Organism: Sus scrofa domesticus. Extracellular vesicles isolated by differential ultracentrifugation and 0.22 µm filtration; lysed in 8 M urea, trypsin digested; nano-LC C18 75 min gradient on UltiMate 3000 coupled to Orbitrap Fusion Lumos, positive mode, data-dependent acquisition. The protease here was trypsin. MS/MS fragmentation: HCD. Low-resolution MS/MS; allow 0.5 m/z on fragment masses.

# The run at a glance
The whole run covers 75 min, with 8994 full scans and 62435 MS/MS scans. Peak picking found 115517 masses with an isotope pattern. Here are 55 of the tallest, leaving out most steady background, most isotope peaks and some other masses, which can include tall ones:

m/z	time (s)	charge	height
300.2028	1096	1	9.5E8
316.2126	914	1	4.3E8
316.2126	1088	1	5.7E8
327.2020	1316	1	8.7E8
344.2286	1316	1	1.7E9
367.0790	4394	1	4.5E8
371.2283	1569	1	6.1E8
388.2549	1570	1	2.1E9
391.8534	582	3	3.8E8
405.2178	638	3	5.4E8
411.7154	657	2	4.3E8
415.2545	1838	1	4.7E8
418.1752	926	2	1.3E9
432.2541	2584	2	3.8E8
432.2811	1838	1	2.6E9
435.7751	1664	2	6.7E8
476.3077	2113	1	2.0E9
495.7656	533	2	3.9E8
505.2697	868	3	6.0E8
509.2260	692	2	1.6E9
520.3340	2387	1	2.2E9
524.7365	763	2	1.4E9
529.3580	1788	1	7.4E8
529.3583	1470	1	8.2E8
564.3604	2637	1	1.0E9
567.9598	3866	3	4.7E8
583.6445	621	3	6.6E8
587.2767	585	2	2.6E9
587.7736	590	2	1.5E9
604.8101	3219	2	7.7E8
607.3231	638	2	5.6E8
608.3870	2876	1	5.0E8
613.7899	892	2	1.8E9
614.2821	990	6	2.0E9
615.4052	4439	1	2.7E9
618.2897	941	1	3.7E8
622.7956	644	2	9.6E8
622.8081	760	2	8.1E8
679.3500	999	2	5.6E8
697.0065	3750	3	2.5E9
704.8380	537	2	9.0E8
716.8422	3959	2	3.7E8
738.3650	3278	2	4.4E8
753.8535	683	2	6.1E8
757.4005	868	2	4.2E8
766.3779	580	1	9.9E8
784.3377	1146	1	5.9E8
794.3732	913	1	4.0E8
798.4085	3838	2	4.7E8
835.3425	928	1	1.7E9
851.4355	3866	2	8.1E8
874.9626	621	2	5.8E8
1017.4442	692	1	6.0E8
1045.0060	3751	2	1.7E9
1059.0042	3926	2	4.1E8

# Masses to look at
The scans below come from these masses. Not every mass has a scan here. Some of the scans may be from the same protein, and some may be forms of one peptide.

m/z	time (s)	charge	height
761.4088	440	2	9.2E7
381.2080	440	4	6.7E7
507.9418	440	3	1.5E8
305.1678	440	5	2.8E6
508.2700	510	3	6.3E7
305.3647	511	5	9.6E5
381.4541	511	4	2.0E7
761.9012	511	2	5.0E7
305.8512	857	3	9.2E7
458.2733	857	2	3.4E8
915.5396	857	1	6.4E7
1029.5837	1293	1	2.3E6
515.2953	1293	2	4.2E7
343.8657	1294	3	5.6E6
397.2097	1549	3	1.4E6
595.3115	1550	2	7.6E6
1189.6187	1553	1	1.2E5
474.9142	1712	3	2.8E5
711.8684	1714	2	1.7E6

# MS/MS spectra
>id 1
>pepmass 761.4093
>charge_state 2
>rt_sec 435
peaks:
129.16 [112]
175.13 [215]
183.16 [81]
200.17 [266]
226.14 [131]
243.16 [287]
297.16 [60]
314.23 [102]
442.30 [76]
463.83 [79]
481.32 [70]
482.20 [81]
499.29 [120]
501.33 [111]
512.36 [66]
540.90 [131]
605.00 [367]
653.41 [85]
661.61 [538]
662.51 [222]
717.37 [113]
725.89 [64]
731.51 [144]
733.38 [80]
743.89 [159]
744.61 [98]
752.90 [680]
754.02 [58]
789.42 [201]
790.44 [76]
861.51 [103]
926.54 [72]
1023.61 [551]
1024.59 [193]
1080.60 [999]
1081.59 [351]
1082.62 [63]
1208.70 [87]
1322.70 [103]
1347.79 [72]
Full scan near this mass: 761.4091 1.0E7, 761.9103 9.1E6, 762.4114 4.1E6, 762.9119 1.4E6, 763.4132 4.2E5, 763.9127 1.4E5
Annotated peaks: y1 +R = 175.13 | y5 = 501.33 | y7 +KC[Carbamidomethyl] = 789.42 | y8 +H = 926.54 | y8++ = 463.83 | y9 +P = 1023.61 | y9++ = 512.36 | y10 +G = 1080.60 | y10++ = 540.90 | y11 +K = 1208.70 | y11++ = 605.00 | y12 +N = 1322.70 | y13++ +Q = 725.89 | b2 +AQ = 200.17 | b3 +N = 314.23 | b4 +K = 442.30 | b5 +G = 499.29 | b7 +PH = 733.38 | b8 +K = 861.51 | b13 = 1347.79 | b2-NH3 = 183.16 | b3-NH3 = 297.16 | b5-H2O = 481.32 | b5-NH3 = 482.20 | y12++ or y6 = 661.61 | y7 M+1 = 790.44 | y9 M+1 = 1024.59 | y10 M+1 = 1081.59
Sequence: AQNKGPHKC[Carbamidomethyl]GGVLR
Match confidence: very strong, 99%
Source protein: Carbohydrate-binding protein AQN-1 (P26322)

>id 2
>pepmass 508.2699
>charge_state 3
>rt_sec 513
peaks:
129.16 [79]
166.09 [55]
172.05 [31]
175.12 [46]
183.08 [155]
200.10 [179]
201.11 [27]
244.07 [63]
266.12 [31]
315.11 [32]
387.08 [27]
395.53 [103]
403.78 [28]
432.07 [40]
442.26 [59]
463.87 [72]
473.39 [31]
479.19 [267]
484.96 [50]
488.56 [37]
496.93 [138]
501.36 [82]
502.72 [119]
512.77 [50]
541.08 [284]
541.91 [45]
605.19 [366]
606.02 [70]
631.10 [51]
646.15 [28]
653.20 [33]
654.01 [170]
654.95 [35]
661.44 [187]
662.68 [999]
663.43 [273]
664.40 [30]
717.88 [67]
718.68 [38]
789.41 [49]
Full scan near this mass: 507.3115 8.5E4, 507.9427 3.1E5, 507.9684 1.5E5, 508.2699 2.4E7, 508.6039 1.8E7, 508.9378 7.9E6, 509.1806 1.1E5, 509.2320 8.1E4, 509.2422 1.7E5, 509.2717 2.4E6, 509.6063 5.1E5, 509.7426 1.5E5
Relative to scan 1, this peptide measures about 0.98 Da heavier. Shared peaks include that scan's b2, y1, y5, y7, y8++, y10++ and y11++.
Annotated peaks: y1 +R = 175.12 | y5 = 501.36 | y6 +C[Carbamidomethyl] = 661.44 | y7 +K = 789.41 | y7++ = 395.53 | y8++ +H = 463.87 | y10++ +GP = 541.08 | y11++ +K = 605.19 | y12++ +N[Deamidated] = 662.68 | b2 +AQ = 200.10 | b3 +N[Deamidated] = 315.11 | y12-NH3++ = 654.01 | b2-NH3 = 183.08 | a2 = 172.05
Sequence: AQN[Deamidated]KGPHKC[Carbamidomethyl]GGVLR
Match confidence: strong, 85%
Source protein: Carbohydrate-binding protein AQN-1 (P26322)

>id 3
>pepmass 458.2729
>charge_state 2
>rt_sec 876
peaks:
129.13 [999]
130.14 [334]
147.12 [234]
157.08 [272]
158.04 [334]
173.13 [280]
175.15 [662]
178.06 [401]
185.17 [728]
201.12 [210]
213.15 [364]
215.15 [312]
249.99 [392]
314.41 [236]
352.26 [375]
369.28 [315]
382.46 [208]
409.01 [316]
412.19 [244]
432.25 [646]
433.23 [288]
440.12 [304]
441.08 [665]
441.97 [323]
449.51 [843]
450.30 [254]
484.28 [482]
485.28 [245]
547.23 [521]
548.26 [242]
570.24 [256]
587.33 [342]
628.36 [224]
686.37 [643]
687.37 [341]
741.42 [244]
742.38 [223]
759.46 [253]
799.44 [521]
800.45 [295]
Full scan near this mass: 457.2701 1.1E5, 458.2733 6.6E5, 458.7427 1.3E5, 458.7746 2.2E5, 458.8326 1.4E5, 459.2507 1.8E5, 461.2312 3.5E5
Annotated peaks: y1 +R = 175.15 | y4 +LSG = 432.25 | y5 +D = 547.23 | y7++ +LR = 409.01 | b2 +VL = 213.15 | b3 +R = 369.28 | b4 +D = 484.28 | b7 +LSG = 741.42 | y1-H2O = 157.08 | a2 = 185.17 | b3-NH3 or y6++ = 352.26 | precursor-H2O++ = 449.51 | y5 M+1 = 548.26
Sequence: VLRDLSGR
Match confidence: very strong, 99%
Source protein: a variant or close relative of Carbohydrate-binding protein AQN-1 (P26322)

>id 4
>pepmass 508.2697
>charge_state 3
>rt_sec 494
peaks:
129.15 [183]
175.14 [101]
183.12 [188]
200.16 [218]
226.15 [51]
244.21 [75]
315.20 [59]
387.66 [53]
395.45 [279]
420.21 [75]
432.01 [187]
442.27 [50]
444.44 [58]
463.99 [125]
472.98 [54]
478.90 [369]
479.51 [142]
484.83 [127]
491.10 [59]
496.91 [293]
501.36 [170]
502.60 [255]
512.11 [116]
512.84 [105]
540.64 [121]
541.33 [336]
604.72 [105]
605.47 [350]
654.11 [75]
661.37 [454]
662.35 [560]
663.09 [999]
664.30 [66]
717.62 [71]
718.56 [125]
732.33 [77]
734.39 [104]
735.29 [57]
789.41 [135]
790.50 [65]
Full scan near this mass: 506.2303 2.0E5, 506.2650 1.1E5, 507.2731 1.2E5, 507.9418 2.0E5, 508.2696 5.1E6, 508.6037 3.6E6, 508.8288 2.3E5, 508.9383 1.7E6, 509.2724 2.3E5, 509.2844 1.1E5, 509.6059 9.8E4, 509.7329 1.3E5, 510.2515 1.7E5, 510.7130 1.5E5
The same precursor as scan 2 and at about the same time. Recurring here: that scan's y1, y5, y6, y7, y7++, y8++, y11++ and y12++.
Annotated peaks: y1 +R = 175.14 | y4 +GVL = 444.44 | y5 +G = 501.36 | y6 +C[Carbamidomethyl] = 661.37 | y7 +K = 789.41 | y7++ = 395.45 | y8++ +H = 463.99 | y11++ +KGP = 604.72 | y12++ +N[Deamidated] = 662.35 | y12+++ = 442.27 | y13+++ +Q = 484.83 | b2 +AQ = 200.16 | b3 +N[Deamidated] = 315.20 | b7 = 734.39 | b8++ +K = 432.01 | b2-NH3 = 183.12 | b9++ or y9++ = 512.11 | b10++ or y10++ = 540.64 | precursor-H2O+++ = 502.60 | b7 M+1 = 735.29 | y7 M+1 = 790.50
Sequence: AQN[Deamidated]KGPHKC[Carbamidomethyl]GGVLR
Match confidence: strong, 90%
Source protein: Carbohydrate-binding protein AQN-1 (P26322)

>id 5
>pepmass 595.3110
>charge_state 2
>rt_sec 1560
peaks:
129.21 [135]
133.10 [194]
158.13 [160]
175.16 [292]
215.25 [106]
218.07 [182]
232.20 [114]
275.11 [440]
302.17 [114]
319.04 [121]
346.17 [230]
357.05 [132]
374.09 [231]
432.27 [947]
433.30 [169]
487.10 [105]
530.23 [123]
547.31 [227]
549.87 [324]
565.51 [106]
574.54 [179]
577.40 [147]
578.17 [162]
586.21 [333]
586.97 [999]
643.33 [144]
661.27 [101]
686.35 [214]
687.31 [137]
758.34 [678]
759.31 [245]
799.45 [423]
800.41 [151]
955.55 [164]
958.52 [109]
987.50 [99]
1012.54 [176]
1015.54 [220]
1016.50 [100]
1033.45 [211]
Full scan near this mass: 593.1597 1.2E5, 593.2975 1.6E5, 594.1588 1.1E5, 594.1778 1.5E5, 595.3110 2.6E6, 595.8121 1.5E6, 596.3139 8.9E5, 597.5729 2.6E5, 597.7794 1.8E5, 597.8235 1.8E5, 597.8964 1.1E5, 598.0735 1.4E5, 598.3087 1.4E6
Compared with scan 3, the neutral mass is about 274.08 Da heavier. The peaks in common include scan 3's y1, y4 and y5. Shifted by that mass: scan 3's b3 to 643.33 (b6 here), b4 to 758.34 (b7 here), b7 to 1015.54 (b10 here).
Annotated peaks: y1 +R = 175.16 | y2 +G = 232.20 | y4 +LS = 432.27 | y5 +D = 547.31 | b2 +C[Carbamidomethyl]G = 218.07 | b3 +G = 275.11 | b4 +V = 374.09 | b6 +LR = 643.33 | b7 +D = 758.34 | b9 +LS = 958.52 | b10 +G = 1015.54 | y1-NH3 = 158.13 | y3-NH3 = 302.17 | y5-NH3 = 530.23 | y6-NH3 = 686.35 | y7-NH3 = 799.45 | y9-NH3 = 955.55 | y10-NH3 = 1012.54 | a1 = 133.10 | a4 = 346.17 | a10 = 987.50 | y9++ or b5 = 487.10 | precursor-H2O++ = 586.21 | y4 M+1 = 433.30 | b7 M+1 = 759.31 | y7-NH3 M+1 = 800.41 | b10 M+1 = 1016.50
Sequence: C[Carbamidomethyl]GGVLRDLSGR
Match confidence: very strong, 99%
Source protein: a variant or close relative of Carbohydrate-binding protein AQN-1 (P26322)

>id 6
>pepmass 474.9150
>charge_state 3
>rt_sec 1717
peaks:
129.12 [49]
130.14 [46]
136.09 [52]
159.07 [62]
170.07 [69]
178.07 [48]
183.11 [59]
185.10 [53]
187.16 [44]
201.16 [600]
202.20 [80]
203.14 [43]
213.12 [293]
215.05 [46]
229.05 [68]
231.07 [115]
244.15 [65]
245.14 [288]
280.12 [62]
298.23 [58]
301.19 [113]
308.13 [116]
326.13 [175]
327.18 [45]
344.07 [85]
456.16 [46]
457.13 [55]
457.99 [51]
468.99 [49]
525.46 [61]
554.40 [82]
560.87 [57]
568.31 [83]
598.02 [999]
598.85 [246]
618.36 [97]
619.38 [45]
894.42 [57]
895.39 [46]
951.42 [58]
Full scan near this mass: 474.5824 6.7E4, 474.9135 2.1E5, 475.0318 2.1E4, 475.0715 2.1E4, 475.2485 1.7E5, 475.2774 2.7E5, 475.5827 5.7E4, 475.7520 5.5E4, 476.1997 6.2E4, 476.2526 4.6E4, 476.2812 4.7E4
Annotated peaks: y2 +PK = 244.15 | y3 +G = 301.19 | y8 = 894.42 | y10++ +GR = 554.40 | y11++ +S = 598.02 | b2 +DL = 229.05 | y1-H2O = 129.12 | b3-H2O = 298.23 | a2 = 201.16 | immonium Y = 136.09
Sequence: DLSGRISTYEGPK
Match confidence: strong, 85%
Source protein: a variant or close relative of Carbohydrate-binding protein AQN-1 (P26322)

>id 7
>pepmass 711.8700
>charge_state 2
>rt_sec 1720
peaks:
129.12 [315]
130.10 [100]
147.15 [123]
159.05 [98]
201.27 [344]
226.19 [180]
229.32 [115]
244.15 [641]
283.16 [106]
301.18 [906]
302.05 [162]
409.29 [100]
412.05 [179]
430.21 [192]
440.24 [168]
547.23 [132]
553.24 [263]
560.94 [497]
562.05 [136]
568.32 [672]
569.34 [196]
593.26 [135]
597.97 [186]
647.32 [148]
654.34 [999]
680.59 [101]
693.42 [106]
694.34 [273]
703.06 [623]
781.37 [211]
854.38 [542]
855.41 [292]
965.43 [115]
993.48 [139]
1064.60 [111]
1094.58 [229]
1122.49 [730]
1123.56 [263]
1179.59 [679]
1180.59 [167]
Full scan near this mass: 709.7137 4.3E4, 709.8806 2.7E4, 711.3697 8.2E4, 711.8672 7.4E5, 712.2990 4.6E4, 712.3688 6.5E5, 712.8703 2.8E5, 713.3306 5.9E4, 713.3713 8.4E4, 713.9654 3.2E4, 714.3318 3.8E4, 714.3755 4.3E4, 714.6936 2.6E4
The same neutral mass as scan 6, in a different charge state and at about the same time. The peaks in common include that scan's y2, y3 and y11++.
Annotated peaks: y1 +K = 147.15 | y2 +P = 244.15 | y3 +G = 301.18 | y4 +E = 430.21 | y5 +Y = 593.26 | y6 +T = 694.34 | y7 +S = 781.37 | y11++ = 597.97 | y12++ +L = 654.34 | b9 = 993.48 | b10 +E = 1122.49 | b11 +G = 1179.59 | y1-H2O = 129.12 | y2-H2O = 226.19 | y3-H2O = 283.16 | a2 = 201.27 | a10 = 1094.58 | precursor-H2O++ = 703.06 | b10 M+1 = 1123.56 | b11 M+1 = 1180.59
Sequence: DLSGRISTYEGPK
Match confidence: very strong, 99%
Source protein: a variant or close relative of Carbohydrate-binding protein AQN-1 (P26322)

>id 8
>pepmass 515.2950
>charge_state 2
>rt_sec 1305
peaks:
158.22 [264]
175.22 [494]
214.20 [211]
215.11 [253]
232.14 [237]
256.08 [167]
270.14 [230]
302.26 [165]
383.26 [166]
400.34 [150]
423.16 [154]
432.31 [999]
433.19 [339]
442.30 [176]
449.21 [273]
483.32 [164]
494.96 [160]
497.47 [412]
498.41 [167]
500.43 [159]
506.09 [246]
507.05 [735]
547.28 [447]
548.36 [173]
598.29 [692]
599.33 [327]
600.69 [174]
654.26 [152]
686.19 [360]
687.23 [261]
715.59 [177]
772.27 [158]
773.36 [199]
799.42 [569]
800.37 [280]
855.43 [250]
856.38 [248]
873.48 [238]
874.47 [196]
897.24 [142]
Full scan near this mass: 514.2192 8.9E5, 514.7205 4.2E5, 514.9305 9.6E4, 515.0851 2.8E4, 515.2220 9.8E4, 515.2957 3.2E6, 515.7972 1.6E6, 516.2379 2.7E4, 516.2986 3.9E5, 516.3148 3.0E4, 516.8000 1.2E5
Against scan 3, this peptide measures about 114.04 Da heavier. The peaks in common include that scan's y1, y4 and y5. Moved by the same mass: scan 3's b3 to 483.32 (b5 here), b4 to 598.29 (b6 here), b7 to 855.43 (b9 here).
Annotated peaks: y1 +R = 175.22 | y2 +G = 232.14 | y4 +LS = 432.31 | y5 +D = 547.28 | b3 +GGV = 214.20 | b5 +LR = 483.32 | b6 +D = 598.29 | b9 +LSG = 855.43 | y2-NH3 = 215.11 | y7-NH3 = 799.42 | y4 M+1 = 433.19 | y5 M+1 = 548.36 | b6 M+1 = 599.33 | y7-NH3 M+1 = 800.37
Sequence: GGVLRDLSGR
Match confidence: very strong, 99%
Source protein: a variant or close relative of Carbohydrate-binding protein AQN-1 (P26322)

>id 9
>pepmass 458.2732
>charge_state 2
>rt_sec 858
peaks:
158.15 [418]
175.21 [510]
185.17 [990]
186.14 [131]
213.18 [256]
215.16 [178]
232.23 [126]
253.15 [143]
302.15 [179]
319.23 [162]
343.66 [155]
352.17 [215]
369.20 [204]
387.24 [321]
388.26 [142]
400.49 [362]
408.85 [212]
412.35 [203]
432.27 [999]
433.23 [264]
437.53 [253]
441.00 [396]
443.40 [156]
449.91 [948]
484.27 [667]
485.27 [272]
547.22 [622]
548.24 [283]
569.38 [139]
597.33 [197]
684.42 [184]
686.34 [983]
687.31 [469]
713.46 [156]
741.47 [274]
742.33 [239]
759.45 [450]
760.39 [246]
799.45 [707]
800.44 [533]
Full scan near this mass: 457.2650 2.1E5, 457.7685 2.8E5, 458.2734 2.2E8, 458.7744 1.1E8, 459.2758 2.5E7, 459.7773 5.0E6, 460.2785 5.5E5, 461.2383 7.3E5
Same precursor as scan 3 and at about the same time. Recurring here: that scan's b2, b3, b4, b7, y1, y4, y5 and y7++.
Annotated peaks: y1 +R = 175.21 | y2 +G = 232.23 | y3 +S = 319.23 | y4 +L = 432.27 | y5 +D = 547.22 | y7++ +LR = 408.85 | b2 +VL = 213.18 | b3 +R = 369.20 | b4 +D = 484.27 | b5 +L = 597.33 | b6 +S = 684.42 | b7 +G = 741.47 | y1-NH3 = 158.15 | y2-NH3 = 215.16 | y3-NH3 = 302.15 | a2 = 185.17 | a5 = 569.38 | a7 = 713.46 | b3-NH3 or y6++ = 352.17 | y4 M+1 = 433.23 | b4 M+1 = 485.27 | y5 M+1 = 548.24
Sequence: VLRDLSGR
Match confidence: very strong, 99%
Source protein: a variant or close relative of Carbohydrate-binding protein AQN-1 (P26322)

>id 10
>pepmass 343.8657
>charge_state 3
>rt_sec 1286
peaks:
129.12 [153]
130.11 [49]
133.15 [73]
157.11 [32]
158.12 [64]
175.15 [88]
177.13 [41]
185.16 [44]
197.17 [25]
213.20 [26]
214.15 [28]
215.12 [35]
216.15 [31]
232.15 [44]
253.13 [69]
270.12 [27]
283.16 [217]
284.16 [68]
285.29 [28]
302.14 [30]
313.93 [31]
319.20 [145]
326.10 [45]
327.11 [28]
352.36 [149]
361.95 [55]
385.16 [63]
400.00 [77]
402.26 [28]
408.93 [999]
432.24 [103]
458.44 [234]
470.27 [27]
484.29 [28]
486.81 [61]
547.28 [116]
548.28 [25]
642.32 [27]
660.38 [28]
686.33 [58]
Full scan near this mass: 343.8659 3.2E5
Same neutral mass as scan 8, at another charge and at about the same time. Recurring here: scan 8's y1, y2, y4 and y5.
Annotated peaks: y1 +R = 175.15 | y2 +G = 232.15 | y3 +S = 319.20 | y4 +L = 432.24 | y5 +D = 547.28 | y6++ +R = 352.36 | y7++ +L = 408.93 | y8++ +V = 458.44 | y9++ +G = 486.81 | y1-H2O = 157.11 | y1-NH3 = 158.12 | y2-NH3 = 215.12 | y3-NH3 = 302.14 | y5 M+1 = 548.28
Sequence: GGVLRDLSGR
Match confidence: very strong, 99%
Source protein: a variant or close relative of Carbohydrate-binding protein AQN-1 (P26322)

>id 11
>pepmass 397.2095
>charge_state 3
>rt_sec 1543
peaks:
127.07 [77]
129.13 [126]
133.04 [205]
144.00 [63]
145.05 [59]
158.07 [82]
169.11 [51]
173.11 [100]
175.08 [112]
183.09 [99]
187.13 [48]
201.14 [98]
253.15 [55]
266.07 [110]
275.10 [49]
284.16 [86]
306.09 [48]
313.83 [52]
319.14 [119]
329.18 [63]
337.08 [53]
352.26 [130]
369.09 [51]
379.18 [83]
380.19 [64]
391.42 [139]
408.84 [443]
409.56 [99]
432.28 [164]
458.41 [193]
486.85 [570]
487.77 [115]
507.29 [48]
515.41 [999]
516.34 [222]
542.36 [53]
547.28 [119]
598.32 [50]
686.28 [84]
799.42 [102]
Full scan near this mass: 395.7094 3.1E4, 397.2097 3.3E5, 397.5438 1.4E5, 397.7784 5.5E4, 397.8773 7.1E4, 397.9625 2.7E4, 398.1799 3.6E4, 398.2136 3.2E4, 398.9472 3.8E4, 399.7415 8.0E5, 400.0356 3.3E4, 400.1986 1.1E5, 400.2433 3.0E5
Same neutral mass as scan 5, at another charge and at about the same time. Shared peaks include scan 5's b3, y1, y4 and y5.
Annotated peaks: y1 +R = 175.08 | y3 +SG = 319.14 | y4 +L = 432.28 | y5 +D = 547.28 | y6++ +R = 352.26 | y7++ +L = 408.84 | y8++ +V = 458.41 | y9++ +G = 486.85 | y10++ +G = 515.41 | b3 +C[Carbamidomethyl]GG = 275.10 | y1-NH3 = 158.07 | y7-NH3 = 799.42 | a1 = 133.04 | precursor-H2O+++ = 391.42
Sequence: C[Carbamidomethyl]GGVLRDLSGR
Match confidence: very strong, 99%
Source protein: a variant or close relative of Carbohydrate-binding protein AQN-1 (P26322)

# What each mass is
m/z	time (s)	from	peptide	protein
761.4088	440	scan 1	AQNKGPHKC[Carbamidomethyl]GGVLR	Carbohydrate-binding protein AQN-1 (P26322)
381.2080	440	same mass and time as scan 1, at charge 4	AQNKGPHKC[Carbamidomethyl]GGVLR	Carbohydrate-binding protein AQN-1 (P26322)
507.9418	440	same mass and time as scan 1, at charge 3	AQNKGPHKC[Carbamidomethyl]GGVLR	Carbohydrate-binding protein AQN-1 (P26322)
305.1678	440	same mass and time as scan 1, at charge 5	AQNKGPHKC[Carbamidomethyl]GGVLR	Carbohydrate-binding protein AQN-1 (P26322)
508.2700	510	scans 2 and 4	AQN[Deamidated]KGPHKC[Carbamidomethyl]GGVLR	Carbohydrate-binding protein AQN-1 (P26322)
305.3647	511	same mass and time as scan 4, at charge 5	AQN[Deamidated]KGPHKC[Carbamidomethyl]GGVLR	Carbohydrate-binding protein AQN-1 (P26322)
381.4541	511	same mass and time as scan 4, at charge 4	AQN[Deamidated]KGPHKC[Carbamidomethyl]GGVLR	Carbohydrate-binding protein AQN-1 (P26322)
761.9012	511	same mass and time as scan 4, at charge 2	AQN[Deamidated]KGPHKC[Carbamidomethyl]GGVLR	Carbohydrate-binding protein AQN-1 (P26322)
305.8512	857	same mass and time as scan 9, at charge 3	VLRDLSGR	a variant or close relative of Carbohydrate-binding protein AQN-1 (P26322)
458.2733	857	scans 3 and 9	VLRDLSGR	a variant or close relative of Carbohydrate-binding protein AQN-1 (P26322)
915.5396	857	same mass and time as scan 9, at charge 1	VLRDLSGR	a variant or close relative of Carbohydrate-binding protein AQN-1 (P26322)
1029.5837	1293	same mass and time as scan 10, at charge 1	GGVLRDLSGR	a variant or close relative of Carbohydrate-binding protein AQN-1 (P26322)
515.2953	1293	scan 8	GGVLRDLSGR	a variant or close relative of Carbohydrate-binding protein AQN-1 (P26322)
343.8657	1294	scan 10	GGVLRDLSGR	a variant or close relative of Carbohydrate-binding protein AQN-1 (P26322)
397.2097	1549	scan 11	C[Carbamidomethyl]GGVLRDLSGR	a variant or close relative of Carbohydrate-binding protein AQN-1 (P26322)
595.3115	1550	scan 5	C[Carbamidomethyl]GGVLRDLSGR	a variant or close relative of Carbohydrate-binding protein AQN-1 (P26322)
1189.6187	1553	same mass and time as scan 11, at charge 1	C[Carbamidomethyl]GGVLRDLSGR	a variant or close relative of Carbohydrate-binding protein AQN-1 (P26322)
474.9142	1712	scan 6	DLSGRISTYEGPK	a variant or close relative of Carbohydrate-binding protein AQN-1 (P26322)
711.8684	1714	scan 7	DLSGRISTYEGPK	a variant or close relative of Carbohydrate-binding protein AQN-1 (P26322)

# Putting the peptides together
- Scans 1, 2, 3, 4, 5, 6, 7, 8, 9, 10 and 11: 5 peptides of Carbohydrate-binding protein AQN-1 (P26322) or of its close relatives.